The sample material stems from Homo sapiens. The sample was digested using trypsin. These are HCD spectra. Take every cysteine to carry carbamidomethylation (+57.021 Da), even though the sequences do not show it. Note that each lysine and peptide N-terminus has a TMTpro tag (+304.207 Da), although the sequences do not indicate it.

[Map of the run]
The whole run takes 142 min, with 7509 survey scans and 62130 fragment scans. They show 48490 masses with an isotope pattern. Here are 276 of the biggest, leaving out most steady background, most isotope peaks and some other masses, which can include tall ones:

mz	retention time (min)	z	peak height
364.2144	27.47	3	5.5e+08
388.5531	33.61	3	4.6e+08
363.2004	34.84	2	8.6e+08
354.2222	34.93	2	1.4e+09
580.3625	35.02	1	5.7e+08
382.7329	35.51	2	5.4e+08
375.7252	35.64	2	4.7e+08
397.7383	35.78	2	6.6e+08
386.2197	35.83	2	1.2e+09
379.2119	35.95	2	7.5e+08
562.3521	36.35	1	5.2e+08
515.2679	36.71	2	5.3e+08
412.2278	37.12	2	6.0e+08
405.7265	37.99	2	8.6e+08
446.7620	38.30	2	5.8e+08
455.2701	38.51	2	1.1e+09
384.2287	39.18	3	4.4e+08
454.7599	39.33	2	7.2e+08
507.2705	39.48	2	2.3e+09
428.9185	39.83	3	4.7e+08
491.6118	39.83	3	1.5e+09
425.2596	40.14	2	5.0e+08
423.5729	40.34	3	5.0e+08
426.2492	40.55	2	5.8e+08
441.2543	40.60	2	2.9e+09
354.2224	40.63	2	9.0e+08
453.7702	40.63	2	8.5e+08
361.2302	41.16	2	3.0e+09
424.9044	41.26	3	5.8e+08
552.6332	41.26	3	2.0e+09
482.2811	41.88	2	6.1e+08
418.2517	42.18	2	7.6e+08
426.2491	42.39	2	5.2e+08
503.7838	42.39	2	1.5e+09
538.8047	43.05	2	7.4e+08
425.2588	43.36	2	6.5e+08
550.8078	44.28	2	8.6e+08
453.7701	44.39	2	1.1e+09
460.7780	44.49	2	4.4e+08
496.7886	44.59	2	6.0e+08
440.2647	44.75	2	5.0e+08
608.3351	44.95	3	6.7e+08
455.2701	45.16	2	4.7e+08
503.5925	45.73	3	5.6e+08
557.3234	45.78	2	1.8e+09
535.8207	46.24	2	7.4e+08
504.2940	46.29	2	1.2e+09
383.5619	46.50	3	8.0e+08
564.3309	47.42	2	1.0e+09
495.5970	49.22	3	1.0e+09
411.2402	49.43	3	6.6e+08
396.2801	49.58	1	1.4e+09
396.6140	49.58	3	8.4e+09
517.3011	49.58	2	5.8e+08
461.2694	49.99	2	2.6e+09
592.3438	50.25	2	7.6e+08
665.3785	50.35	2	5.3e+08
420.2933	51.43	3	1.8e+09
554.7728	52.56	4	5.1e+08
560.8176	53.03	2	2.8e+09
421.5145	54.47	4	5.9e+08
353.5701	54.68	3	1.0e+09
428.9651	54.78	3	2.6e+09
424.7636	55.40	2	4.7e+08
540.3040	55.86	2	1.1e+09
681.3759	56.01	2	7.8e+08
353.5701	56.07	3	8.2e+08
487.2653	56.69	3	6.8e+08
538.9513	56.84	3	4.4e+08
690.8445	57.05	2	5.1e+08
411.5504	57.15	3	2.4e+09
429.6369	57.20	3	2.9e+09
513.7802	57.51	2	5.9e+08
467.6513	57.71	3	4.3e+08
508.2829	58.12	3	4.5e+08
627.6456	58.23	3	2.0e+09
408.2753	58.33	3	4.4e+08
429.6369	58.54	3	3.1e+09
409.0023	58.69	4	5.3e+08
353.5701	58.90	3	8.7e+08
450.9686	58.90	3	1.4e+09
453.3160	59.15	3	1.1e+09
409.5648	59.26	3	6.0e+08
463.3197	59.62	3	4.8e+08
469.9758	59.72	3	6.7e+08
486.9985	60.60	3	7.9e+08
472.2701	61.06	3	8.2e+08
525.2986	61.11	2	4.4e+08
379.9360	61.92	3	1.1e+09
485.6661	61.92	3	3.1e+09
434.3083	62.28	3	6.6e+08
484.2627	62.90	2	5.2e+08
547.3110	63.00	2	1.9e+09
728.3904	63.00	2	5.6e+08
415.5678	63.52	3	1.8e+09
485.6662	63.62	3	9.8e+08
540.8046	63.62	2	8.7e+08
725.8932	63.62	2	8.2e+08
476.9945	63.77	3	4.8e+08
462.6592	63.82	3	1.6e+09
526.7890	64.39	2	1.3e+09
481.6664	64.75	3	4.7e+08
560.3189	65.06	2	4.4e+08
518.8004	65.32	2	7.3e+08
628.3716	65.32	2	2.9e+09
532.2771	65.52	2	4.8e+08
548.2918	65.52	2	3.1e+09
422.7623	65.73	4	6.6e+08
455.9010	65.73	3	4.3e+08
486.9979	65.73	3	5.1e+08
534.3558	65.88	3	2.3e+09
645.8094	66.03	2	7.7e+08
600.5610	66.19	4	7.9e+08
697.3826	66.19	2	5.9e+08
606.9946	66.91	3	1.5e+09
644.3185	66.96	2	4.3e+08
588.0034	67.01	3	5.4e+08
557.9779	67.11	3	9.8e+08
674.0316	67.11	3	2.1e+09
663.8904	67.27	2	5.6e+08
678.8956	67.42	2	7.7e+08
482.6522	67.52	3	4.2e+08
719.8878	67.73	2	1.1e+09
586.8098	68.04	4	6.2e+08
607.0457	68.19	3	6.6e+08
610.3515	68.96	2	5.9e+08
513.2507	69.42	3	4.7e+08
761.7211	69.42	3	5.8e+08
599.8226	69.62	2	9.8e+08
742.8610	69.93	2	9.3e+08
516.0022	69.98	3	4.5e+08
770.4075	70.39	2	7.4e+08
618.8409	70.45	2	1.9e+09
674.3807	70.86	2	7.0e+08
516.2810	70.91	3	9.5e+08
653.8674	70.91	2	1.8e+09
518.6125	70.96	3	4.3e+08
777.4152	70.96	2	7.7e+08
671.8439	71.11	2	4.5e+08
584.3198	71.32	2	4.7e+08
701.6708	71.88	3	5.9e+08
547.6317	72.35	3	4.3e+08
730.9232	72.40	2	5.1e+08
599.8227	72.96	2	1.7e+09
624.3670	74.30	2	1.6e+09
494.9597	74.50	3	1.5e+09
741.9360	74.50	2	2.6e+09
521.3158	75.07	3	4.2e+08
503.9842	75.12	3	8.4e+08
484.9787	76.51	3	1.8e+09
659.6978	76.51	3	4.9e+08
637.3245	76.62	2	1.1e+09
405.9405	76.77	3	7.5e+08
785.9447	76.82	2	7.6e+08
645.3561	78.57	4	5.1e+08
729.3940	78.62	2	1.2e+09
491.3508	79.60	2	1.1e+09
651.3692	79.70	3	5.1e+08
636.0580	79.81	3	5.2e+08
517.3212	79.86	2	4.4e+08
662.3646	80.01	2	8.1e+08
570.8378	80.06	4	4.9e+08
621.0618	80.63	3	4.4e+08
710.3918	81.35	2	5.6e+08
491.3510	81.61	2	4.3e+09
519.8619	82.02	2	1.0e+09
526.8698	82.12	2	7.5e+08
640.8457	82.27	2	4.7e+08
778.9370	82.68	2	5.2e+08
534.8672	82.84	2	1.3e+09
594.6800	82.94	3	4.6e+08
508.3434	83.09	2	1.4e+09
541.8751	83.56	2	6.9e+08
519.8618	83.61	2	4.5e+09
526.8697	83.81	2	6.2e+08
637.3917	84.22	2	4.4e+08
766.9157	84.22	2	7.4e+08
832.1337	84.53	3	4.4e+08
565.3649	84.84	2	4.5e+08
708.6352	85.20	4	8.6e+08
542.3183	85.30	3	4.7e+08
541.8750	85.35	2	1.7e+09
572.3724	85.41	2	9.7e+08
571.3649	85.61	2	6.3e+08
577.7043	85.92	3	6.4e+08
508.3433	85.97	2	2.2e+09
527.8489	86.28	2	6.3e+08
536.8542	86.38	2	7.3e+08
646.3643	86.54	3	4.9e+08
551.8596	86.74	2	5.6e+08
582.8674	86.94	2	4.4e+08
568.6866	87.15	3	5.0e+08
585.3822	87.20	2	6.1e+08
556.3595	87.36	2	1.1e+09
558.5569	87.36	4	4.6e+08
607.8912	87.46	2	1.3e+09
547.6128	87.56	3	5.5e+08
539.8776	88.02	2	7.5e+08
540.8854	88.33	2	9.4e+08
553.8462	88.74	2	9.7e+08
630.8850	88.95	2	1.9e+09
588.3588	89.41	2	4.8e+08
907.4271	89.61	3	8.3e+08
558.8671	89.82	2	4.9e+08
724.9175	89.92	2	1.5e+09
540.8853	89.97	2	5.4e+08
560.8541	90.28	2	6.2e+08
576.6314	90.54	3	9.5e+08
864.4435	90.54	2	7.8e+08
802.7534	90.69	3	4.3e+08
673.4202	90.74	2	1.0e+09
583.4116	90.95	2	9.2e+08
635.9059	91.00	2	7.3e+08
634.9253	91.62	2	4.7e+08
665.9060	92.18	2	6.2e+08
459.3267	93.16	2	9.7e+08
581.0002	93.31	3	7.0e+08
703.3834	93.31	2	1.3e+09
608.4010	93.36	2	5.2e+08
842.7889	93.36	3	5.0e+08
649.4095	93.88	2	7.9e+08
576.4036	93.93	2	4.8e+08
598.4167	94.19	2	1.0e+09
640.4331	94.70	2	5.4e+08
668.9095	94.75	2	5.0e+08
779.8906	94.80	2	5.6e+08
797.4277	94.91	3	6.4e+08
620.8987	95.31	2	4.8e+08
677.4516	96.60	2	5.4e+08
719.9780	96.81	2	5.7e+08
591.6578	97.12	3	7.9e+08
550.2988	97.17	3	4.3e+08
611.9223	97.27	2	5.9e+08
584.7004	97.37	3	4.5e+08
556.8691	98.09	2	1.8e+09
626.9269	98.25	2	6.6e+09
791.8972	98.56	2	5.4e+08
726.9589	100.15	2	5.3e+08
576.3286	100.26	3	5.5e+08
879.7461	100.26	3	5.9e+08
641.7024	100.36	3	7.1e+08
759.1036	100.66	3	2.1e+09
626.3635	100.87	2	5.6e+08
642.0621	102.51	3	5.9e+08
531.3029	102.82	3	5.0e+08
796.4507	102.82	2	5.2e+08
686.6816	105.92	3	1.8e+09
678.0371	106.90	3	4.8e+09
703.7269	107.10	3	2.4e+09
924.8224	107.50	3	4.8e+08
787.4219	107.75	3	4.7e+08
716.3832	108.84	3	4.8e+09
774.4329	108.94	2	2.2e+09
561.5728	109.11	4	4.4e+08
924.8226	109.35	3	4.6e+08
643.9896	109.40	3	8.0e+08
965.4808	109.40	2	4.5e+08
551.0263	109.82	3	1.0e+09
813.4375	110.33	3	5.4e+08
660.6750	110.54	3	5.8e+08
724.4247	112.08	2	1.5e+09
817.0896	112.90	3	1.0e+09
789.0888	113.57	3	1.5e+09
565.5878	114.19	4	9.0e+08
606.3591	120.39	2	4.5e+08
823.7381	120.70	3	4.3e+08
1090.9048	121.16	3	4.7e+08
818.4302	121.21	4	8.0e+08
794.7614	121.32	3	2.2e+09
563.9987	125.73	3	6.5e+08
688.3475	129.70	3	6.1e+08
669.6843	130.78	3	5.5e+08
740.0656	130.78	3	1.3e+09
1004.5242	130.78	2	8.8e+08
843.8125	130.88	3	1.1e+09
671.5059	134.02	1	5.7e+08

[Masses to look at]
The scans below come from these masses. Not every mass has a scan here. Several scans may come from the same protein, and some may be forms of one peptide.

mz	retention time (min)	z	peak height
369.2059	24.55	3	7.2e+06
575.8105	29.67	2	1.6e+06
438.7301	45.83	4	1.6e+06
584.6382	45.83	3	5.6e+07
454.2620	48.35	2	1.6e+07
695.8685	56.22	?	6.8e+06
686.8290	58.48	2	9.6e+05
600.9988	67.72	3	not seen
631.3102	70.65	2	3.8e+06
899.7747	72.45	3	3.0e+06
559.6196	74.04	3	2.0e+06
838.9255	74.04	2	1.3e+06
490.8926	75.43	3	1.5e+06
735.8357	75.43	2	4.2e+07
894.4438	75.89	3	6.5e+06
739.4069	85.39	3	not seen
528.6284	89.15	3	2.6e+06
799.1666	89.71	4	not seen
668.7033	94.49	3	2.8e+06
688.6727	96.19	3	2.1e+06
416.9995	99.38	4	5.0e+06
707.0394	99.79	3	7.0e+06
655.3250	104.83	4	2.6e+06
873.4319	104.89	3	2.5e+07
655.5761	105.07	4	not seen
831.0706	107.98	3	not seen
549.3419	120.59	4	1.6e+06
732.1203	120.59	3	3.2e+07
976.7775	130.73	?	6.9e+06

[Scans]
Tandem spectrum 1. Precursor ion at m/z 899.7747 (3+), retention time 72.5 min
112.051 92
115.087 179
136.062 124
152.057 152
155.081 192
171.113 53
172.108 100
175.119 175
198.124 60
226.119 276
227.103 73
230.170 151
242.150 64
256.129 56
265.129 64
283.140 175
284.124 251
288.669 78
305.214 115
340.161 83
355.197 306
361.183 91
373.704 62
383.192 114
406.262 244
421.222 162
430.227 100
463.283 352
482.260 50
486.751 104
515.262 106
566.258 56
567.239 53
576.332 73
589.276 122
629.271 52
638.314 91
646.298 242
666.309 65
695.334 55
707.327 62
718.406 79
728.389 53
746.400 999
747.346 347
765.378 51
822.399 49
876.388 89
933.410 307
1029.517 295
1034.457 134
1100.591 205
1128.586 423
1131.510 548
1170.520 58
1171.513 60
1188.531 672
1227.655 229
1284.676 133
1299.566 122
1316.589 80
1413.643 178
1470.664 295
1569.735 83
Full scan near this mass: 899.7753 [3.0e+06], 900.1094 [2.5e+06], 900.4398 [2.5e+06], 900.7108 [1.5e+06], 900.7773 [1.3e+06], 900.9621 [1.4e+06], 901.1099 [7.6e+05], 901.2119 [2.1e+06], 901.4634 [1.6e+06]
Best candidate: TGP[Oxidation]P[Oxidation]GP[Oxidation]P[Oxidation]GVVGPQGPTGETGPMGER, probability 75%; else something unlisted, probability 25%
Protein: Collagen alpha-1(V) chain (COL5A1, P20908), if the peptide is right
Annotation:
| m/z | ion |
|---|---|
| 155.081 | GP internal |
| 175.119 | y1 |
| 198.124 | PQ-CO internal |
| 226.119 | PQ internal |
| 227.103 | P[Oxidation]P[Oxidation] internal |
| 256.129 | GPT internal |
| 283.140 | GPQ internal |
| 284.124 | GP[Oxidation]P[Oxidation] internal |
| 305.214 | whole tag |
| 340.161 | GPQG internal |
| 361.183 | y3 |
| 383.192 | P[Oxidation]P[Oxidation]GV internal |
| 406.262 | b1 |
| 463.283 | b2 |
| 482.260 | P[Oxidation]P[Oxidation]GVV internal |
| 566.258 | y11²⁺ |
| 567.239 | P[Oxidation]P[Oxidation]GP[Oxidation]P[Oxidation]G internal |
| 576.332 | b3 |
| 589.276 | y5 |
| 629.271 | y6-NH3 |
| 646.298 | y6 |
| 707.327 | y14²⁺ |
| 718.406 | a5 |
| 728.389 | b5-H2O |
| 746.400 | b5 |
| 747.346 | y7 |
| 876.388 | y8 |
| 933.410 | y9 |
| 1029.517 | b8 |
| 1034.457 | y10 |
| 1100.591 | a9 |
| 1128.586 | b9 |
| 1131.510 | y11 |
| 1170.520 | y12-H2O |
| 1171.513 | y12-NH3 |
| 1188.531 | y12 |
| 1227.655 | b10 |
| 1284.676 | b11 |
| 1299.566 | y13-NH3 |
| 1316.589 | y13 |
| 1413.643 | y14 |
| 1470.664 | y15 |
| 1569.735 | y16 |

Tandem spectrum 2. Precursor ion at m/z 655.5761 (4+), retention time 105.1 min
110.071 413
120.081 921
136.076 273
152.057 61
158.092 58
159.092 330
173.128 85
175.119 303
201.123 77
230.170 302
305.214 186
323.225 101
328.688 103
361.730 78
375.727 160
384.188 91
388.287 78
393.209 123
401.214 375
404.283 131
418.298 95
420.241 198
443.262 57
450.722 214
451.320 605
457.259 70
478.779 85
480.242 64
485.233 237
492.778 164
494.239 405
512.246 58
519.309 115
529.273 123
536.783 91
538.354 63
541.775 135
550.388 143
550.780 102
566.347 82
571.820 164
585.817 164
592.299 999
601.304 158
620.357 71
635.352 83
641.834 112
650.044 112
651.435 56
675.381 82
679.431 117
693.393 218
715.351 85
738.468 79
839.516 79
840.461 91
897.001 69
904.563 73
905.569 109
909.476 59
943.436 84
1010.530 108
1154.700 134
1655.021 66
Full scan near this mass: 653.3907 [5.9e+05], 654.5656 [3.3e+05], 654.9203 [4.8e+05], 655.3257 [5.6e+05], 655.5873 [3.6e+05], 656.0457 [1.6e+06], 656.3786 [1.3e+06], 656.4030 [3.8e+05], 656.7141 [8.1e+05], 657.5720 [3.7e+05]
Best candidate: DVHEDSLTVVFENNWQPER selected as M+1, probability 99%
Protein: RNA-binding protein FXR1 (FXR1, P51114)
Annotation:
| m/z | ion |
|---|---|
| 110.071 | imm(H) |
| 120.081 | imm(F) |
| 158.092 | y1-NH3 |
| 159.092 | imm(W) |
| 173.128 | SL-CO internal |
| 175.119 | y1 |
| 201.123 | SL internal |
| 305.214 | whole tag |
| 328.688 | b3²⁺ |
| 384.188 | y3-NH3 |
| 393.209 | b4²⁺ |
| 401.214 | y3 |
| 420.241 | b1 |
| 450.722 | b5²⁺ |
| 485.233 | b6-H2O²⁺ |
| 494.239 | b6²⁺ |
| 512.246 | y4-NH3 |
| 519.309 | b2 |
| 529.273 | y4 |
| 541.775 | b7-H2O²⁺ |
| 550.780 | b7²⁺ |
| 592.299 | b8-H2O²⁺ |
| 601.304 | b8²⁺ |
| 641.834 | b9-H2O²⁺ |
| 715.351 | y5 |
| 943.436 | y7 |

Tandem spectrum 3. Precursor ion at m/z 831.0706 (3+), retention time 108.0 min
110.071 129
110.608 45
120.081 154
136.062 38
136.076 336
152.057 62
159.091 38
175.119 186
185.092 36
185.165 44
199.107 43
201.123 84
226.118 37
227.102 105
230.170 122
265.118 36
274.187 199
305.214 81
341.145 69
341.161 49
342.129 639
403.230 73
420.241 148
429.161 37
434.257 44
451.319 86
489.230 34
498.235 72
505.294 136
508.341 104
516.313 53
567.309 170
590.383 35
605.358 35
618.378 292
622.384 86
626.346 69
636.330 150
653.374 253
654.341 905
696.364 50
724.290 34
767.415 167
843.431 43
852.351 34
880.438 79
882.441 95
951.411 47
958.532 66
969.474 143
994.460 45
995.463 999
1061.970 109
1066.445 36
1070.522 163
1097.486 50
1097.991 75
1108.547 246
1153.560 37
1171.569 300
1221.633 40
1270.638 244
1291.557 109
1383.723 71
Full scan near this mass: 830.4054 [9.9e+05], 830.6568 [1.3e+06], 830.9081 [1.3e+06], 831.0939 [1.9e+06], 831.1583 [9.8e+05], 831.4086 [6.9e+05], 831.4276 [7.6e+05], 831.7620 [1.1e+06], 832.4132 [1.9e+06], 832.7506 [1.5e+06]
Best candidate: EALPWGLEPQDVQSSDEMR, probability 90%
Protein: Zinc finger protein 768 (ZNF768, Q9H5H4)
Annotation:
| m/z | ion |
|---|---|
| 159.091 | imm(W) |
| 175.119 | y1 |
| 305.214 | whole tag |
| 434.257 | b1 |
| 505.294 | b2 |
| 590.383 | a3 |
| 618.378 | b3 |
| 724.290 | y6 |
| 852.351 | y7 |
| 951.411 | y8 |
| 958.532 | b6 |
| 1066.445 | y9 |
| 1291.557 | y11 |

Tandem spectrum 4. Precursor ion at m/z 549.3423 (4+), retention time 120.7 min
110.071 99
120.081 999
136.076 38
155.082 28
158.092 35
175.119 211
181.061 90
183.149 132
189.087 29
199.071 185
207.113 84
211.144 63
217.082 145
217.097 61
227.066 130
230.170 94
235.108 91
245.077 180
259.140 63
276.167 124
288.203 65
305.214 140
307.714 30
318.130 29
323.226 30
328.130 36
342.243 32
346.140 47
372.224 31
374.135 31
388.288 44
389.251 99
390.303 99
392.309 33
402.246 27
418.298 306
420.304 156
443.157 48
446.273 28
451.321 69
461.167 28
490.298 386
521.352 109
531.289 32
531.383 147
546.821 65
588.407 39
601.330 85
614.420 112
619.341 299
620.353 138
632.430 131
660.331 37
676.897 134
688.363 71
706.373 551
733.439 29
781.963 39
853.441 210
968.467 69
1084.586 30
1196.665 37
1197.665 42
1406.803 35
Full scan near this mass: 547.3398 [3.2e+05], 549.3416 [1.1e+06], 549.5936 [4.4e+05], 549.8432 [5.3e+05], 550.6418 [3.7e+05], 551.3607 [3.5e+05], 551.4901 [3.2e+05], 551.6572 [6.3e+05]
Best candidate: ILTPIIFKEENLR, probability 99%
Protein: Small ribosomal subunit protein mS22 (MRPS22, P82650)
Annotation:
| m/z | ion |
|---|---|
| 120.081 | imm(F) |
| 158.092 | y1-NH3 |
| 175.119 | y1 |
| 288.203 | y2 |
| 305.214 | whole tag |
| 390.303 | a1 |
| 402.246 | y3 |
| 418.298 | b1 |
| 531.289 | y4 |
| 531.383 | b2 |
| 546.821 | y6²⁺ |
| 614.420 | b3-H2O |
| 620.353 | y7²⁺ |
| 632.430 | b3 |
| 660.331 | y5 |
| 676.897 | y8²⁺ |
| 733.439 | y9²⁺ |
| 781.963 | y10²⁺ |

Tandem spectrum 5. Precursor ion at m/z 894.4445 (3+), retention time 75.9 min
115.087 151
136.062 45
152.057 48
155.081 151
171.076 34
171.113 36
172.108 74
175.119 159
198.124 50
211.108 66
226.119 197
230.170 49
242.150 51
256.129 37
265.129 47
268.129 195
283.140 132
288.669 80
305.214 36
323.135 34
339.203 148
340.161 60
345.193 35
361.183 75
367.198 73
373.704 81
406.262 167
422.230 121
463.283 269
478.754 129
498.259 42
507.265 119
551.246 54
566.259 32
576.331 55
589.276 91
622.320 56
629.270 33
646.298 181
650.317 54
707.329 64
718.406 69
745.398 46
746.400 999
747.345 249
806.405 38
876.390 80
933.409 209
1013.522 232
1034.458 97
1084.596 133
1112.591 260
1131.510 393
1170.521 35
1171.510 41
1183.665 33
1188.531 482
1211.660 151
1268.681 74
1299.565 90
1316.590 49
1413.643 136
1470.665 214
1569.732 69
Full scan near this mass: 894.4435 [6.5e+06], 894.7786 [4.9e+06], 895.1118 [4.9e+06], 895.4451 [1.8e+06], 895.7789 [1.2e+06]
Best candidate: TGP[Oxidation]P[Oxidation]GPP[Oxidation]GVVGPQGPTGETGPMGER, probability 75%; else something unlisted, probability 25%
Protein: Collagen alpha-1(V) chain (COL5A1, P20908), if the peptide is right
Annotation:
| m/z | ion |
|---|---|
| 155.081 | GP internal |
| 171.076 | GP[Oxidation] internal |
| 175.119 | y1 |
| 198.124 | PQ-CO internal |
| 211.108 | PP[Oxidation] internal |
| 226.119 | PQ internal |
| 256.129 | GPT internal |
| 268.129 | P[Oxidation]GP internal |
| 283.140 | GPQ internal |
| 305.214 | whole tag |
| 340.161 | GPQG internal |
| 361.183 | y3 |
| 367.198 | PP[Oxidation]GV internal |
| 406.262 | b1 |
| 463.283 | b2 |
| 551.246 | P[Oxidation]P[Oxidation]GPP[Oxidation]G internal |
| 566.259 | y11²⁺ |
| 576.331 | b3 |
| 589.276 | y5 |
| 629.270 | y6-NH3 |
| 646.298 | y6 |
| 707.329 | y14²⁺ |
| 718.406 | a5 |
| 746.400 | b5 |
| 747.345 | y7 |
| 876.390 | y8 |
| 933.409 | y9 |
| 1013.522 | b8 |
| 1034.458 | y10 |
| 1084.596 | a9 |
| 1112.591 | b9 |
| 1131.510 | y11 |
| 1170.521 | y12-H2O |
| 1171.510 | y12-NH3 |
| 1183.665 | a10 |
| 1188.531 | y12 |
| 1211.660 | b10 |
| 1268.681 | b11 |
| 1299.565 | y13-NH3 |
| 1316.590 | y13 |
| 1413.643 | y14 |
| 1470.665 | y15 |
| 1569.732 | y16 |

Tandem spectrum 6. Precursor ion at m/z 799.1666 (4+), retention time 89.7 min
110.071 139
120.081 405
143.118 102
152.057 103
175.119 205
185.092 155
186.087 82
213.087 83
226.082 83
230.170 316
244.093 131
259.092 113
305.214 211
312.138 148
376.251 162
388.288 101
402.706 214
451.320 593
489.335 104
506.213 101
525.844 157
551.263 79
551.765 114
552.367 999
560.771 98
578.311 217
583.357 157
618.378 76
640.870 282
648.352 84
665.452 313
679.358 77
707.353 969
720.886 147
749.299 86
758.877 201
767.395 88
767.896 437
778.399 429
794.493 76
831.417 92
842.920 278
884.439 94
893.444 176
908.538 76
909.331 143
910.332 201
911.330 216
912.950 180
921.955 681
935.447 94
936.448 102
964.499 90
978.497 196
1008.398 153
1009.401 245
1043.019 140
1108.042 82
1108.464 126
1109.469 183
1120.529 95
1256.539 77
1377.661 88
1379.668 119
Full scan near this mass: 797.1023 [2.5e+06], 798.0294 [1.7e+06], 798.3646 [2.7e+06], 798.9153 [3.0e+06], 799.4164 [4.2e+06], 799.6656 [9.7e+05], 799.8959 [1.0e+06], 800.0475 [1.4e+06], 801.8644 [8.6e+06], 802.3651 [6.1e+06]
Best candidate: AIEKDDCDETGIEEANELTK selected as M+1, probability 99%
Protein: Adenylate cyclase type 9 (ADCY9, O60503)
Annotation:
| m/z | ion |
|---|---|
| 186.087 | AN internal |
| 226.082 | NE-H2O internal |
| 244.093 | NE internal |
| 259.092 | EE internal |
| 305.214 | whole tag |
| 376.251 | b1 |
| 451.320 | y1 |
| 489.335 | b2 |
| 525.844 | b4²⁺ |
| 552.367 | y2 |
| 583.357 | b5²⁺ |
| 618.378 | b3 |
| 640.870 | b6²⁺ |
| 665.452 | y3 |
| 720.886 | b7²⁺ |
| 778.399 | b8²⁺ |
| 794.493 | y4 |
| 842.920 | b9²⁺ |
| 884.439 | b10-H2O²⁺ |
| 893.444 | b10²⁺ |
| 908.538 | y5 |
| 912.950 | b11-H2O²⁺ |
| 921.955 | b11²⁺ |
| 978.497 | b12²⁺ |
| 1043.019 | b13²⁺ |

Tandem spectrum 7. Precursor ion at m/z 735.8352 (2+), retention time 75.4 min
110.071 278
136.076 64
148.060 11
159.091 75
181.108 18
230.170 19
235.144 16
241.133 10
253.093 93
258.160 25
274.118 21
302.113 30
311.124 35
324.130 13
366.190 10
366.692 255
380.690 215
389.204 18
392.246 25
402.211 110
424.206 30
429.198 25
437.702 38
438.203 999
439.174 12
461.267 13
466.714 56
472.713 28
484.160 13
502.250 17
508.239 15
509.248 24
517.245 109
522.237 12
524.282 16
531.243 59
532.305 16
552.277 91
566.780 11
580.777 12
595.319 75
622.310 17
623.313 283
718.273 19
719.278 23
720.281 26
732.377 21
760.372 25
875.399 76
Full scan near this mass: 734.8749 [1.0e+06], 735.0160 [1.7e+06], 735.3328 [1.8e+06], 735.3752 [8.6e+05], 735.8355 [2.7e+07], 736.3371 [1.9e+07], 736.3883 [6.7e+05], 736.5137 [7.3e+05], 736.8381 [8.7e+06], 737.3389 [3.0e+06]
Best candidate: SCAHDWVYE, probability 99%
Protein: Isoform 3 of Nucleoside diphosphate kinase B (NME2, P22392-2) (or a close relative)
Annotation:
| m/z | ion |
|---|---|
| 110.071 | imm(H) |
| 136.076 | imm(Y) |
| 148.060 | y1 |
| 159.091 | imm(W) |
| 253.093 | HD internal |
| 274.118 | DW-CO internal |
| 302.113 | DW internal |
| 311.124 | y2 |
| 324.130 | AHD internal |
| 380.690 | b4²⁺ |
| 392.246 | b1 |
| 429.198 | b5-H2O²⁺ |
| 438.203 | b5²⁺ |
| 439.174 | HDW internal |
| 484.160 | CAHD internal |
| 522.237 | b6-H2O²⁺ |
| 524.282 | a2 |
| 531.243 | b6²⁺ |
| 552.277 | b2 |
| 580.777 | b7²⁺ |
| 595.319 | a3 |
| 623.313 | b3 |
| 732.377 | a4 |
| 760.372 | b4 |
| 875.399 | b5 |

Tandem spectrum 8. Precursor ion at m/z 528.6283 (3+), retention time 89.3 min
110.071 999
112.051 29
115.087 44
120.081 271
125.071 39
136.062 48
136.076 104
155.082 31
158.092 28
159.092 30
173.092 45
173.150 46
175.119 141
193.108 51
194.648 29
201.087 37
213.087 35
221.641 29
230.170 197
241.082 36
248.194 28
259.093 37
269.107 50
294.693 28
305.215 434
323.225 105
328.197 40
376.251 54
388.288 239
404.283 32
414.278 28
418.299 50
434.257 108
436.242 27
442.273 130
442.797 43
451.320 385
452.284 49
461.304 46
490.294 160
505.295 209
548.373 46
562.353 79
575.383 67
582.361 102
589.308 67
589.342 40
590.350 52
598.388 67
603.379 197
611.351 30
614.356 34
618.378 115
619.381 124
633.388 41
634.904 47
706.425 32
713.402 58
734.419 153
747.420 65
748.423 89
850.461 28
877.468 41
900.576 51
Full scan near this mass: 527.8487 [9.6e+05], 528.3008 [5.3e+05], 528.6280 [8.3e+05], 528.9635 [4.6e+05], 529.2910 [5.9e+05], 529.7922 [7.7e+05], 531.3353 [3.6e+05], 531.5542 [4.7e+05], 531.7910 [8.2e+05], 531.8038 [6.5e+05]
Best candidate: ANLMHMMK, probability 99%
Protein: RUN and FYVE domain-containing protein 1 (RUFY1, Q96T51)
Annotation:
| m/z | ion |
|---|---|
| 110.071 | imm(H) |
| 305.215 | whole tag |
| 376.251 | b1 |
| 436.242 | b5²⁺ |
| 451.320 | y1 |
| 490.294 | b2 |
| 575.383 | a3 |
| 582.361 | y2 |
| 603.379 | b3 |
| 706.425 | a4 |
| 713.402 | y3 |
| 734.419 | b4 |
| 850.461 | y4 |

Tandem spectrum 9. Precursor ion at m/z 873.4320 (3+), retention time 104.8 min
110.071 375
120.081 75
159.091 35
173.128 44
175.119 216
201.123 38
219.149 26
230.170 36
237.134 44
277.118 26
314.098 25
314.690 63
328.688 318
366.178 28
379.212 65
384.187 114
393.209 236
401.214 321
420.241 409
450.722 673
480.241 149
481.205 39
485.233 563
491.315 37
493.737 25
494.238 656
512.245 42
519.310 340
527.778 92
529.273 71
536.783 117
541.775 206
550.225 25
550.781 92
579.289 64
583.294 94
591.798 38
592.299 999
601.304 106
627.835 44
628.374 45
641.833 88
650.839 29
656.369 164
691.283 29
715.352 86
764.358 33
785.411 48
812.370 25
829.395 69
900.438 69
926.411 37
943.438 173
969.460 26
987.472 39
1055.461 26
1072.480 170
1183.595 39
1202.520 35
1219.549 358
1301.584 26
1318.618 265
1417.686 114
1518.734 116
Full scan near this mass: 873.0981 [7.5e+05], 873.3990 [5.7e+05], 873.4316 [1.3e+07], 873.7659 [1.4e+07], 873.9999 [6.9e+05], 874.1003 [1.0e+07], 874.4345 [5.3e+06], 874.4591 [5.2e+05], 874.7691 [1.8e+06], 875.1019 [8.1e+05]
Best candidate: DVHEDSLTVVFENNWQPER, probability 99%
Protein: RNA-binding protein FXR1 (FXR1, P51114)
Annotation:
| m/z | ion |
|---|---|
| 110.071 | imm(H) |
| 120.081 | imm(F) |
| 159.091 | imm(W) |
| 173.128 | SL-CO internal |
| 175.119 | y1 |
| 201.123 | SL internal |
| 237.134 | VH internal |
| 277.118 | FE internal |
| 328.688 | b3²⁺ |
| 366.178 | VHE internal |
| 384.187 | y3-NH3 |
| 393.209 | b4²⁺ |
| 401.214 | y3 |
| 420.241 | b1 |
| 450.722 | b5²⁺ |
| 481.205 | VHED internal |
| 485.233 | b6-H2O²⁺ |
| 491.315 | a2 |
| 494.238 | b6²⁺ |
| 512.245 | y4-NH3 |
| 519.310 | b2 |
| 529.273 | y4 |
| 541.775 | b7-H2O²⁺ |
| 550.781 | b7²⁺ |
| 592.299 | b8-H2O²⁺ |
| 601.304 | b8²⁺ |
| 628.374 | a3 |
| 641.833 | b9-H2O²⁺ |
| 650.839 | b9²⁺ |
| 656.369 | b3 |
| 715.352 | y5 |
| 785.411 | b4 |
| 812.370 | y6-NH3 |
| 829.395 | y6 |
| 900.438 | b5 |
| 926.411 | y7-NH3 |
| 943.438 | y7 |
| 969.460 | b6-H2O |
| 987.472 | b6 |
| 1055.461 | y8-NH3 |
| 1072.480 | y8 |
| 1183.595 | b8-H2O |
| 1202.520 | y9-NH3 |
| 1219.549 | y9 |
| 1301.584 | y10-NH3 |
| 1318.618 | y10 |
| 1417.686 | y11 |
| 1518.734 | y12 |

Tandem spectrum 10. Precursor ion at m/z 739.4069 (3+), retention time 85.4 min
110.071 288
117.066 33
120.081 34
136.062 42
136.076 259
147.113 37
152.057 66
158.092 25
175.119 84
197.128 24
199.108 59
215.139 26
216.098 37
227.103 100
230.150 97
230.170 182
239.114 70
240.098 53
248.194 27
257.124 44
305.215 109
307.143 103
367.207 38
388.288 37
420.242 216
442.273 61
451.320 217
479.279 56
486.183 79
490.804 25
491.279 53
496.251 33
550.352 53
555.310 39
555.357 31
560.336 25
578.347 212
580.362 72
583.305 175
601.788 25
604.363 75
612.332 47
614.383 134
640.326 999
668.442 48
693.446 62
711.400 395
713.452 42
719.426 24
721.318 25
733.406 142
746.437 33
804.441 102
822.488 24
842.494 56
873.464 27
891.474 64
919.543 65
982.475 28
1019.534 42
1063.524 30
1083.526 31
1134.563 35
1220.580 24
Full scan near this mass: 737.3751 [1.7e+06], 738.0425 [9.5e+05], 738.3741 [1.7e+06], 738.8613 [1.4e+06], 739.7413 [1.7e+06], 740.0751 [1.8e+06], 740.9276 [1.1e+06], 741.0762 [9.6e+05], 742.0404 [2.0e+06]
Best candidate: GELEASQQQVEVYK, probability 99%
Protein: GRIP and coiled-coil domain-containing protein 2 (GCC2, Q8IWJ2)
Annotation:
| m/z | ion |
|---|---|
| 136.076 | imm(Y) |
| 305.215 | whole tag |
| 451.320 | y1 |
| 491.279 | b2 |
| 604.363 | b3 |
| 614.383 | y2 |
| 713.452 | y3 |
| 733.406 | b4 |
| 804.441 | b5 |
| 842.494 | y4 |
| 873.464 | b6-H2O |
| 891.474 | b6 |
| 1019.534 | b7 |

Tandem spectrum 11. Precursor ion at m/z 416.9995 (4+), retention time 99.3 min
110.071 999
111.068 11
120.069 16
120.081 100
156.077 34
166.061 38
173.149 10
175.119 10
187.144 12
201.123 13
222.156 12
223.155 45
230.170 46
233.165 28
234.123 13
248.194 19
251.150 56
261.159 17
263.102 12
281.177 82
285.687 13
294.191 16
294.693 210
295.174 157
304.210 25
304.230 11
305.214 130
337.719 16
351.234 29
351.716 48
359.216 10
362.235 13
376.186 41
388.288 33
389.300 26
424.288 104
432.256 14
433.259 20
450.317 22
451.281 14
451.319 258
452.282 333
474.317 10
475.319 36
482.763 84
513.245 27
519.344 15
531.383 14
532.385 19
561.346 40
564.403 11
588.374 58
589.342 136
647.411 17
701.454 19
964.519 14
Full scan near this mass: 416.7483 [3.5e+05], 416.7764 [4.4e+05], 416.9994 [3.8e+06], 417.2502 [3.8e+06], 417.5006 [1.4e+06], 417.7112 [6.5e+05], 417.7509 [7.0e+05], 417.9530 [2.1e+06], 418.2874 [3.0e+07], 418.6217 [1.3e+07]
Best candidate: FHLFDIHK, probability 99%
Protein: Protein O-mannose kinase (POMK, Q9H5K3)
Annotation:
| m/z | ion |
|---|---|
| 110.071 | imm(H) |
| 120.081 | imm(F) |
| 223.155 | HL-CO internal |
| 233.165 | LF-CO internal |
| 251.150 | HL internal |
| 261.159 | LF internal |
| 263.102 | FD internal |
| 294.693 | y2²⁺ |
| 295.174 | b2²⁺ |
| 305.214 | whole tag |
| 351.234 | y3²⁺ |
| 351.716 | b3²⁺ |
| 376.186 | LFD internal |
| 424.288 | a1 |
| 451.319 | y1 |
| 452.282 | b1 |
| 482.763 | b5²⁺ |
| 513.245 | HLFD internal |
| 561.346 | a2 |
| 588.374 | y2 |
| 589.342 | b2 |
| 964.519 | b5 |

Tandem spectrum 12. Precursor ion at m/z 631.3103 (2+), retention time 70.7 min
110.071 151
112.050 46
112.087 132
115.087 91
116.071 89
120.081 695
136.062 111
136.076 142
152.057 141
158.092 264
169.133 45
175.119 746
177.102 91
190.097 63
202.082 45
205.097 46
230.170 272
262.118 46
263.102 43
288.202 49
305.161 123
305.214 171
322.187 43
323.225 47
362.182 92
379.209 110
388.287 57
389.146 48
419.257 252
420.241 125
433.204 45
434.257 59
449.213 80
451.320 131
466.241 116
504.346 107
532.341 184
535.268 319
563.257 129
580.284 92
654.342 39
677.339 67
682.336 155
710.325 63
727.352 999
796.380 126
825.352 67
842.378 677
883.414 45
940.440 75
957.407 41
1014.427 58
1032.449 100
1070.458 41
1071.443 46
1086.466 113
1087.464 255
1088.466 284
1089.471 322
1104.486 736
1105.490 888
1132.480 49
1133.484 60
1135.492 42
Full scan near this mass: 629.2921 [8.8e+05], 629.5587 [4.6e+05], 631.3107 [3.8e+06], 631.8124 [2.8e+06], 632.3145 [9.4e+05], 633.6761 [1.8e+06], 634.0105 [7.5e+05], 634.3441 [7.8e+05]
Best candidate: DDFNSGFR, probability 99%
Protein: Eukaryotic translation initiation factor 4H (EIF4H, Q15056)
Annotation:
| m/z | ion |
|---|---|
| 112.087 | imm(R-NH3) |
| 120.081 | imm(F) |
| 158.092 | y1-NH3 |
| 175.119 | y1 |
| 177.102 | GF-CO internal |
| 202.082 | NS internal |
| 205.097 | GF internal |
| 262.118 | FN internal |
| 263.102 | DF internal |
| 305.161 | y2-NH3 |
| 305.214 | whole tag |
| 322.187 | y2 |
| 362.182 | y3-NH3 |
| 379.209 | y3 |
| 420.241 | b1 |
| 449.213 | y4-NH3 |
| 466.241 | y4 |
| 535.268 | b2 |
| 563.257 | y5-NH3 |
| 580.284 | y5 |
| 654.342 | a3 |
| 682.336 | b3 |
| 710.325 | y6-NH3 |
| 727.352 | y6 |
| 796.380 | b4 |
| 825.352 | y7-NH3 |
| 842.378 | y7 |
| 883.414 | b5 |
| 940.440 | b6 |

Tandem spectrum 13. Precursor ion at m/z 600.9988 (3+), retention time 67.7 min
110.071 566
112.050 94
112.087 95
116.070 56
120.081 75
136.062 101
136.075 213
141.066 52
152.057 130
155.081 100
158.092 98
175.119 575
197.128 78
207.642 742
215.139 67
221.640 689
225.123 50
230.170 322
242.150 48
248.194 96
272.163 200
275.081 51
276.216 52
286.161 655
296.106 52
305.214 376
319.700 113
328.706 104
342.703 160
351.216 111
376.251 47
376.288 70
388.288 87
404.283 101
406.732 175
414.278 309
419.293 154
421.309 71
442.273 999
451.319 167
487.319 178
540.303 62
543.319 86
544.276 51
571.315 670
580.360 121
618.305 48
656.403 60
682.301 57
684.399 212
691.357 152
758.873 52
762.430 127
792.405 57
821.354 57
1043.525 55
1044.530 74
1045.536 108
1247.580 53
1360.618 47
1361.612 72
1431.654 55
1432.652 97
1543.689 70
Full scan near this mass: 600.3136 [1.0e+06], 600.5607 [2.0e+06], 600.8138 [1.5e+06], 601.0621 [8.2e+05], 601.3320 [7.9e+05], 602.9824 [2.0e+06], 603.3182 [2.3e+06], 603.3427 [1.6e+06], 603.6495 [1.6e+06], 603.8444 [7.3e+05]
Best candidate: VDGDTQTTVEK, probability 70%; else something unlisted, probability 30%
Protein: Podoplanin (PDPN, Q86YL7), if the peptide is right
Annotation:
| m/z | ion |
|---|---|
| 305.214 | whole tag |
| 376.288 | a1 |
| 404.283 | b1 |
| 451.319 | y1 |
| 580.360 | y2 |
| 691.357 | b4 |
| 792.405 | b5 |

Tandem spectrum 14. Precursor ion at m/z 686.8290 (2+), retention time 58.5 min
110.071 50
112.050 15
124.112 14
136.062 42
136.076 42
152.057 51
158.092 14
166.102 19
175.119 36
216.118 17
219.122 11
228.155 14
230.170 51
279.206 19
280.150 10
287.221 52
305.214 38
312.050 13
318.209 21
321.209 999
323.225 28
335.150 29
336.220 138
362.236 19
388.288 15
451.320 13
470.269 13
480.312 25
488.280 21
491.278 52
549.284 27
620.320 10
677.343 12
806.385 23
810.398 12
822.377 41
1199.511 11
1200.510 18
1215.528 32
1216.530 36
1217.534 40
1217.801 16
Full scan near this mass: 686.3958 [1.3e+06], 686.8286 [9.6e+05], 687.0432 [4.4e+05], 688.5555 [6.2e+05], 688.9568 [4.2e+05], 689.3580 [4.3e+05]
Best candidate: MDTTGVECR, probability 90%
Protein: Adenylate cyclase type 9 (ADCY9, O60503)
Annotation:
| m/z | ion |
|---|---|
| 158.092 | y1-NH3 |
| 175.119 | y1 |
| 305.214 | whole tag |
| 335.150 | y2 |
| 810.398 | b5 |
| 822.377 | y7 |

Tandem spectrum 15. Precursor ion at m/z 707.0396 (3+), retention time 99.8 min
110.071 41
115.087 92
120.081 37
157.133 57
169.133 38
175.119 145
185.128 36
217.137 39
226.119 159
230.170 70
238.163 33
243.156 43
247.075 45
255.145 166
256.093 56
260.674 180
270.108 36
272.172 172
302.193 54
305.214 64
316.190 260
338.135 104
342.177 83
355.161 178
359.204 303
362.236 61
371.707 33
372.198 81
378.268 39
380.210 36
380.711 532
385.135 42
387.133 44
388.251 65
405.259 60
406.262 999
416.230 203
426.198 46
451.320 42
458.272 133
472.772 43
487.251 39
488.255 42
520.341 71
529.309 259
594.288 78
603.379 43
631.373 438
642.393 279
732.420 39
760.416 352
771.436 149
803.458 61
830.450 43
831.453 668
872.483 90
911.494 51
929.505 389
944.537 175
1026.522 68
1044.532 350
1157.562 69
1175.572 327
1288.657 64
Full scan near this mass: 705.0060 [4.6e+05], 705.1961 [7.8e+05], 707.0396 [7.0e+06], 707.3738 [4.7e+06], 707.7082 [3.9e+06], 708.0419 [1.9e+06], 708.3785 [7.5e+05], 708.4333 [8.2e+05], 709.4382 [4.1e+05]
Best candidate: TPQEAIMDGTEIAVSPR, probability 99%
Protein: E3 ubiquitin-protein ligase RING1 (RING1, Q06587)
Annotation:
| m/z | ion |
|---|---|
| 157.133 | AI-CO internal |
| 175.119 | y1 |
| 185.128 | AI internal |
| 226.119 | PQ internal |
| 247.075 | MD internal |
| 255.145 | y2-NH3 |
| 272.172 | y2 |
| 305.214 | whole tag |
| 342.177 | y3-NH3 |
| 355.161 | PQE internal |
| 359.204 | y3 |
| 378.268 | a1 |
| 406.262 | b1 |
| 426.198 | PQEA internal |
| 458.272 | y4 |
| 529.309 | y5 |
| 603.379 | a3 |
| 631.373 | b3 |
| 642.393 | y6 |
| 732.420 | a4 |
| 760.416 | b4 |
| 771.436 | y7 |
| 803.458 | a5 |
| 831.453 | b5 |
| 872.483 | y8 |
| 911.494 | y9-H2O |
| 929.505 | y9 |
| 944.537 | b6 |
| 1026.522 | y10-H2O |
| 1044.532 | y10 |
| 1157.562 | y11-H2O |
| 1175.572 | y11 |
| 1288.657 | y12 |

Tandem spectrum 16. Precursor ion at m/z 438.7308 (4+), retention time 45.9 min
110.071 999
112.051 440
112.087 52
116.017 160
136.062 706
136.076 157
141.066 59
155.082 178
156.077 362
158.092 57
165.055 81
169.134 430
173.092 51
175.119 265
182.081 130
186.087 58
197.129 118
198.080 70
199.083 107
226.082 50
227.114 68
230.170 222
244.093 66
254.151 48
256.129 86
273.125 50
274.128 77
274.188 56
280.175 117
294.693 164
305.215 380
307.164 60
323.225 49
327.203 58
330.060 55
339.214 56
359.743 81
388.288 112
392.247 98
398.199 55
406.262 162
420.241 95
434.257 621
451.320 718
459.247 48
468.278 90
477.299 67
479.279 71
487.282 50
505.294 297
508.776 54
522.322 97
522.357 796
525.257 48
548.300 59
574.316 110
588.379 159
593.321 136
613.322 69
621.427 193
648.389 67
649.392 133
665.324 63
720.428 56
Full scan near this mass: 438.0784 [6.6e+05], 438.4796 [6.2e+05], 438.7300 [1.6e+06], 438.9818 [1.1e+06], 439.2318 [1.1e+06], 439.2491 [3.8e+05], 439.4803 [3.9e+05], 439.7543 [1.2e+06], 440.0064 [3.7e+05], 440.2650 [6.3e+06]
Best candidate: EACANENAHK, probability 99%
Protein: RNA-binding protein FXR1 (FXR1, P51114)
Annotation:
| m/z | ion |
|---|---|
| 110.071 | imm(H) |
| 294.693 | y2²⁺ |
| 305.215 | whole tag |
| 406.262 | a1 |
| 434.257 | b1 |
| 451.320 | y1 |
| 477.299 | a2 |
| 487.282 | b2-H2O |
| 505.294 | b2 |
| 508.776 | y6²⁺ |
| 588.379 | y2 |
| 665.324 | b3 |

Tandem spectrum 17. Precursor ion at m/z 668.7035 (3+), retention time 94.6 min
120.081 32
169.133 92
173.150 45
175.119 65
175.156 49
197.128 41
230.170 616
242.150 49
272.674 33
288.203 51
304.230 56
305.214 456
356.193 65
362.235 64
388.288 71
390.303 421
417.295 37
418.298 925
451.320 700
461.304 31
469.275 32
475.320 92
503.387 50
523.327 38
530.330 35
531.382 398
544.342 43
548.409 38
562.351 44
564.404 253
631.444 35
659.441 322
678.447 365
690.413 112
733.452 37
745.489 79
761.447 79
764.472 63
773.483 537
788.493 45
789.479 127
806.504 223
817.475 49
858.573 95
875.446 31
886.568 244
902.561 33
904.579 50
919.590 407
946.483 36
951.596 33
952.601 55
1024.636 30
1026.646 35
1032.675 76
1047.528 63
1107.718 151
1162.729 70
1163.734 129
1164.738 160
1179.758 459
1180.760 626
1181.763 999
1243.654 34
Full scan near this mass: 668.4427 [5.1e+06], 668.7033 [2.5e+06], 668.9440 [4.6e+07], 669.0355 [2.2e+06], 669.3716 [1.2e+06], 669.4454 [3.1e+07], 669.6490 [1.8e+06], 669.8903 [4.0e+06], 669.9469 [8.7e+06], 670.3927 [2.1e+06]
Best candidate: GISQAPVTATEDLEIR, probability 90%
Protein: AarF domain-containing protein kinase 1 (ADCK1, Q86TW2)
Annotation:
| m/z | ion |
|---|---|
| 175.119 | y1 |
| 288.203 | y2 |
| 305.214 | whole tag |
| 362.235 | b1 |
| 475.320 | b2 |
| 530.330 | y4 |
| 544.342 | b3-H2O |
| 562.351 | b3 |
| 690.413 | b4 |
| 733.452 | a5 |
| 761.447 | b5 |
| 875.446 | y7 |
| 946.483 | y8 |
| 1047.528 | y9 |
| 1243.654 | y11 |

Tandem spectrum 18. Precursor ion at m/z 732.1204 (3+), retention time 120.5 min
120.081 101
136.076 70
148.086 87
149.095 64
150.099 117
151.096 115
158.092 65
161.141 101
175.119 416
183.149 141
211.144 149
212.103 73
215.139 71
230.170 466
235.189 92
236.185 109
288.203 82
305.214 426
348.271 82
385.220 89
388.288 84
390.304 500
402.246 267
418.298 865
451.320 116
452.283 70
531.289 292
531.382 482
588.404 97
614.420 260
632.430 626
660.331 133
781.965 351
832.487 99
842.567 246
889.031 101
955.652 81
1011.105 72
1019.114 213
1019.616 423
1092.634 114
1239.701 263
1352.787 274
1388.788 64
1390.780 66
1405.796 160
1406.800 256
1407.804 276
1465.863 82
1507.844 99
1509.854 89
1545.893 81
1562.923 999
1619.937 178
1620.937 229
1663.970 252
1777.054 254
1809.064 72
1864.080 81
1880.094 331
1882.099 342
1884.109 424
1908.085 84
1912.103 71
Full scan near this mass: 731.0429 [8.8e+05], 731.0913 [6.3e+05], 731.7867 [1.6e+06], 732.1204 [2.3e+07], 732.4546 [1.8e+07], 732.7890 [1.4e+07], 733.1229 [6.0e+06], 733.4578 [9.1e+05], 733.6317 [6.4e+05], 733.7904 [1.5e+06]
The same neutral mass as scan 4, at another charge and at about the same time. Shared peaks include that scan's b2, b3, y1, y2, y3, y4, y5 and y10²⁺.
Best candidate: ILTPIIFKEENLR, probability 99%
Protein: Small ribosomal subunit protein mS22 (MRPS22, P82650)
Annotation:
| m/z | ion |
|---|---|
| 120.081 | imm(F) |
| 158.092 | y1-NH3 |
| 175.119 | y1 |
| 183.149 | PI-CO internal |
| 211.144 | PI internal |
| 215.139 | LT internal |
| 288.203 | y2 |
| 305.214 | whole tag |
| 385.220 | y3-NH3 |
| 390.304 | a1 |
| 402.246 | y3 |
| 418.298 | b1 |
| 531.289 | y4 |
| 531.382 | b2 |
| 614.420 | b3-H2O |
| 632.430 | b3 |
| 660.331 | y5 |
| 781.965 | y10²⁺ |
| 832.487 | y11²⁺ |
| 842.567 | b5 |
| 889.031 | y12²⁺ |
| 955.652 | b6 |
| 1092.634 | y6 |
| 1239.701 | y7 |
| 1352.787 | y8 |
| 1465.863 | y9 |
| 1545.893 | y10-NH3 |
| 1562.923 | y10 |
| 1663.970 | y11 |
| 1777.054 | y12 |

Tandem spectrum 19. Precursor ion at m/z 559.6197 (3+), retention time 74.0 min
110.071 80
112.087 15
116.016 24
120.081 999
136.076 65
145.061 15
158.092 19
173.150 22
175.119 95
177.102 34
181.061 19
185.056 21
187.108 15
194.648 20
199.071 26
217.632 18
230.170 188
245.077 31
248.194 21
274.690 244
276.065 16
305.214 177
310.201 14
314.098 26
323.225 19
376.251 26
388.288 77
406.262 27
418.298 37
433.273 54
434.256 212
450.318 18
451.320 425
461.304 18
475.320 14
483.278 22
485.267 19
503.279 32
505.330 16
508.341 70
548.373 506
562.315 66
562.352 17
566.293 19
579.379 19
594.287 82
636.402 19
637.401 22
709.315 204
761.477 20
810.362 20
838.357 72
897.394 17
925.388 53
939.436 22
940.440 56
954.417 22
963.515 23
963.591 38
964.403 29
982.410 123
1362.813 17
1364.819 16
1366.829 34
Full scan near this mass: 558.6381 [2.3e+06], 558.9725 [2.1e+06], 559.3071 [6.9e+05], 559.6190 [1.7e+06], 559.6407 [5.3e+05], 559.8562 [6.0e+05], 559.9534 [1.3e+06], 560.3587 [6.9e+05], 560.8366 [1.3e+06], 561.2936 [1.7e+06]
Best candidate: ECDESGFPK, probability 99%
Protein: VPS35 endosomal protein-sorting factor-like (VPS35L, Q7Z3J2)
Annotation:
| m/z | ion |
|---|---|
| 120.081 | imm(F) |
| 145.061 | SG internal |
| 245.077 | DE internal |
| 274.690 | y2²⁺ |
| 276.065 | CD internal |
| 305.214 | whole tag |
| 406.262 | a1 |
| 434.256 | b1 |
| 451.320 | y1 |
| 548.373 | y2 |
| 566.293 | a2 |
| 594.287 | b2 |
| 709.315 | b3 |
| 810.362 | a4 |
| 838.357 | b4 |
| 897.394 | a5 |
| 925.388 | b5 |
| 954.417 | a6 |
| 964.403 | b6-H2O |
| 982.410 | b6 |

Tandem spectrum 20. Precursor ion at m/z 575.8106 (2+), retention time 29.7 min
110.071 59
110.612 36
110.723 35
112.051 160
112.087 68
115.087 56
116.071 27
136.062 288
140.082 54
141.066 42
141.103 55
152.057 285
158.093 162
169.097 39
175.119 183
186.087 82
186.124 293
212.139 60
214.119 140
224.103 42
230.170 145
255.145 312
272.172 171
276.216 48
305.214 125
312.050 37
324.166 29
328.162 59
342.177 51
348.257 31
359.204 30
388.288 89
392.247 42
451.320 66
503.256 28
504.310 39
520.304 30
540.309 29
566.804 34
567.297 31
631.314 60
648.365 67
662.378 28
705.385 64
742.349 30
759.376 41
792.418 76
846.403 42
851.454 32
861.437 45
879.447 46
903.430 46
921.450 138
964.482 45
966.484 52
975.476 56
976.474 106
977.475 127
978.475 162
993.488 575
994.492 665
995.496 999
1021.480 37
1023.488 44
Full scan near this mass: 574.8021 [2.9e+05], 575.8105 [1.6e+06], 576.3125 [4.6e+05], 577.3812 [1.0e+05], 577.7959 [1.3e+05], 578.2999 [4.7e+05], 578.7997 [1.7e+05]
Best candidate: SQGAGSSPR, probability 99%
Protein: Zinc finger protein 414 (ZNF414, Q96IQ9)
Annotation:
| m/z | ion |
|---|---|
| 112.087 | imm(R-NH3) |
| 158.093 | y1-NH3 |
| 175.119 | y1 |
| 186.087 | GAG internal |
| 255.145 | y2-NH3 |
| 272.172 | y2 |
| 305.214 | whole tag |
| 342.177 | y3-NH3 |
| 359.204 | y3 |
| 392.247 | b1 |
| 503.256 | y5 |
| 520.304 | b2 |
| 566.804 | precursor-H2O²⁺ |
| 567.297 | precursor-NH3²⁺ |
| 631.314 | y7 |
| 648.365 | b4 |
| 705.385 | b5 |
| 742.349 | y8-NH3 |
| 759.376 | y8 |
| 792.418 | b6 |
| 851.454 | a7 |
| 861.437 | b7-H2O |
| 879.447 | b7 |

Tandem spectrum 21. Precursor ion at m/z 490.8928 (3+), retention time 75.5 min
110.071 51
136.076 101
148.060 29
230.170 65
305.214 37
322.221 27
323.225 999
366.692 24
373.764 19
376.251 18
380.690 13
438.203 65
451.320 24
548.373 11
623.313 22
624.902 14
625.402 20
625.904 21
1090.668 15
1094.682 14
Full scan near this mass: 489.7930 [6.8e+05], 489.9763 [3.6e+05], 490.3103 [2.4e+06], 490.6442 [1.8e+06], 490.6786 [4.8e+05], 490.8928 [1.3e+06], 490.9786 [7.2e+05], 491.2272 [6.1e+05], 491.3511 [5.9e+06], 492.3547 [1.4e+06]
Same neutral mass as scan 7, at another charge and at about the same time. Shared peaks include scan 7's b3, b4²⁺, b5²⁺ and y1.
Best candidate: SCAHDWVYE, probability 99%
Protein: Isoform 3 of Nucleoside diphosphate kinase B (NME2, P22392-2) (or a close relative)
Annotation:
| m/z | ion |
|---|---|
| 110.071 | imm(H) |
| 136.076 | imm(Y) |
| 148.060 | y1 |
| 305.214 | whole tag |
| 380.690 | b4²⁺ |
| 438.203 | b5²⁺ |
| 623.313 | b3 |

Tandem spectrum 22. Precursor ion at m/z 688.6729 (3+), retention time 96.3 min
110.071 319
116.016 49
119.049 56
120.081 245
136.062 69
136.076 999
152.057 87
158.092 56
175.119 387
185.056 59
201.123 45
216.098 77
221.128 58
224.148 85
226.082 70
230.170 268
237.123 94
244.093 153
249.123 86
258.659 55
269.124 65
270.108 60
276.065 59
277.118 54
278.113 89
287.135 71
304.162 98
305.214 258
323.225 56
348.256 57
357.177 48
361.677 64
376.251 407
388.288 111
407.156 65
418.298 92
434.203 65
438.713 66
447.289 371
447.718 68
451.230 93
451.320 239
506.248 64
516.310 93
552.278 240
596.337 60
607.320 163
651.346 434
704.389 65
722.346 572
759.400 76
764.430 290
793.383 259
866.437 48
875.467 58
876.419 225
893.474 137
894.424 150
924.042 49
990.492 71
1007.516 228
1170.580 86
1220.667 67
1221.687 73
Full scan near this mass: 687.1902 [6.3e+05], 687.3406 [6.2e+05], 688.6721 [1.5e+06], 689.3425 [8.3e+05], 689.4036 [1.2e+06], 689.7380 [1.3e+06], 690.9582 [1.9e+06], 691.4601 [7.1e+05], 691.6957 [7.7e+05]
Best candidate: AACDATYNEIVTFER, probability 99%
Protein: RNA-binding protein FXR1 (FXR1, P51114)
Annotation:
| m/z | ion |
|---|---|
| 120.081 | imm(F) |
| 136.076 | imm(Y) |
| 158.092 | y1-NH3 |
| 175.119 | y1 |
| 201.123 | VT internal |
| 216.098 | NE-CO internal |
| 221.128 | TF-CO internal |
| 226.082 | NE-H2O internal |
| 244.093 | NE internal |
| 249.123 | TF internal |
| 276.065 | CD internal |
| 277.118 | FE internal |
| 278.113 | YN internal |
| 287.135 | y2-NH3 |
| 304.162 | y2 |
| 305.214 | whole tag |
| 348.256 | a1 |
| 357.177 | NEI internal |
| 376.251 | b1 |
| 407.156 | YNE internal |
| 434.203 | y3-NH3 |
| 447.289 | b2 |
| 451.230 | y3 |
| 552.278 | y4 |
| 607.320 | b3 |
| 651.346 | y5 |
| 722.346 | b4 |
| 764.430 | y6 |
| 793.383 | b5 |
| 866.437 | a6 |
| 875.467 | y7-H2O |
| 876.419 | b6-H2O |
| 893.474 | y7 |
| 894.424 | b6 |
| 990.492 | y8-NH3 |
| 1007.516 | y8 |
| 1170.580 | y9 |

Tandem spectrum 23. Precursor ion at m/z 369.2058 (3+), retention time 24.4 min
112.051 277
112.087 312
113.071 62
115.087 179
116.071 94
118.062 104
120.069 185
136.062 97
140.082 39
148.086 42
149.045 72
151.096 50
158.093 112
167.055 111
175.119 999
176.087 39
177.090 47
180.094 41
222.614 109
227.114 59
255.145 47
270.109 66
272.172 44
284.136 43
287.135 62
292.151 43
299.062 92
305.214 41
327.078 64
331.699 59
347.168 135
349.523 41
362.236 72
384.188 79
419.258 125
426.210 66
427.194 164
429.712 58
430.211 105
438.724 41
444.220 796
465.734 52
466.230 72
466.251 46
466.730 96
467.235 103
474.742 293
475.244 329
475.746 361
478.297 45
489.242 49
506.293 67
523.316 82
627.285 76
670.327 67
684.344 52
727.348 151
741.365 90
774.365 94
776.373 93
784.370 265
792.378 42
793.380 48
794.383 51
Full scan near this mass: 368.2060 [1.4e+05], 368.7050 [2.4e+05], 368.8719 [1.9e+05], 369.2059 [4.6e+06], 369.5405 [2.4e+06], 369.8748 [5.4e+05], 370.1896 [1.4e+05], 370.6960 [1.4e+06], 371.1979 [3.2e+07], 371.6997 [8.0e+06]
Best candidate: GGSRPGDR, probability 99%
Protein: Eukaryotic translation initiation factor 4H (EIF4H, Q15056)
Annotation:
| m/z | ion |
|---|---|
| 112.087 | imm(R-NH3) |
| 158.093 | y1-NH3 |
| 175.119 | y1 |
| 222.614 | y4²⁺ |
| 270.109 | PGD internal |
| 292.151 | y5-NH3²⁺ |
| 305.214 | whole tag |
| 331.699 | b4²⁺ |
| 347.168 | y3 |
| 362.236 | b1 |
| 419.258 | b2 |
| 426.210 | y4-H2O |
| 427.194 | y4-NH3 |
| 444.220 | y4 |
| 466.251 | b7²⁺ |
| 478.297 | a3 |
| 506.293 | b3 |
| 670.327 | y6-NH3 |
| 727.348 | y7-NH3 |

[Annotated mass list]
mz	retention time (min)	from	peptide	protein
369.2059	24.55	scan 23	GGSRPGDR	EIF4H
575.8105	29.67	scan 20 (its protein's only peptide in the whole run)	SQGAGSSPR	ZNF414 (rests on one peptide)
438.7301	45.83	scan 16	EACANENAHK	FXR1
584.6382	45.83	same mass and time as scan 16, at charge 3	EACANENAHK	FXR1
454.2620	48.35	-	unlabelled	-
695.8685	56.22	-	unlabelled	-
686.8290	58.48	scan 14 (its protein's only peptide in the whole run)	MDTTGVECR	ADCY9 (rests on one peptide)
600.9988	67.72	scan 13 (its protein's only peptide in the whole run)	VDGDTQTTVEK (uncertain)	PDPN, if the peptide is right (rests on one peptide)
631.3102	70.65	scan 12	DDFNSGFR	EIF4H
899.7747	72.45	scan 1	TGP[Oxidation]P[Oxidation]GP[Oxidation]P[Oxidation]GVVGPQGPTGETGPMGER (uncertain)	COL5A1, if the peptide is right
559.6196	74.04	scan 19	ECDESGFPK	VPS35L
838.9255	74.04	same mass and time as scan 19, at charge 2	ECDESGFPK	VPS35L
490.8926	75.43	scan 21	SCAHDWVYE	NME2 (or a close relative)
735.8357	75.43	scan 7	SCAHDWVYE	NME2 (or a close relative)
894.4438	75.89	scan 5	TGP[Oxidation]P[Oxidation]GPP[Oxidation]GVVGPQGPTGETGPMGER (uncertain)	COL5A1, if the peptide is right
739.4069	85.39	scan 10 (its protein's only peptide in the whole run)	GELEASQQQVEVYK	GCC2 (rests on one peptide)
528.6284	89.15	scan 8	ANLMHMMK	RUFY1
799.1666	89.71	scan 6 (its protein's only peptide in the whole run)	AIEKDDCDETGIEEANELTK selected as M+1	ADCY9 (rests on one peptide)
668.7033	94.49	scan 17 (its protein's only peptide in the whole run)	GISQAPVTATEDLEIR	ADCK1 (rests on one peptide)
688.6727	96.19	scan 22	AACDATYNEIVTFER	FXR1
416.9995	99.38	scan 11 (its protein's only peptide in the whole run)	FHLFDIHK	POMK (rests on one peptide)
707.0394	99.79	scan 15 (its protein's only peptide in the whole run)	TPQEAIMDGTEIAVSPR	RING1 (rests on one peptide)
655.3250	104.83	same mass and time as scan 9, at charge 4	DVHEDSLTVVFENNWQPER	FXR1
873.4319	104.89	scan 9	DVHEDSLTVVFENNWQPER	FXR1
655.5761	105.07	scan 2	DVHEDSLTVVFENNWQPER selected as M+1	FXR1
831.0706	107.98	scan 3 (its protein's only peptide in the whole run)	EALPWGLEPQDVQSSDEMR	ZNF768 (rests on one peptide)
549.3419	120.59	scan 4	ILTPIIFKEENLR	MRPS22
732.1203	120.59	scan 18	ILTPIIFKEENLR	MRPS22
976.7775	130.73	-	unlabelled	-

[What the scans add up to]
- Scans 2, 9, 16 and 22: 3 peptides of RNA-binding protein FXR1 (FXR1, P51114). These scans cover residues 22-40, 97-111 and 139-148 of its 621 residues.
- Scans 6 and 14: 2 peptides of Adenylate cyclase type 9 (ADCY9, O60503). These scans cover residues 1197-1205 and 1327-1346 of its 1353 residues.
- Scans 12 and 23: 2 peptides of Eukaryotic translation initiation factor 4H (EIF4H, Q15056). These scans cover residues 152-159 and 167-174 of its 248 residues.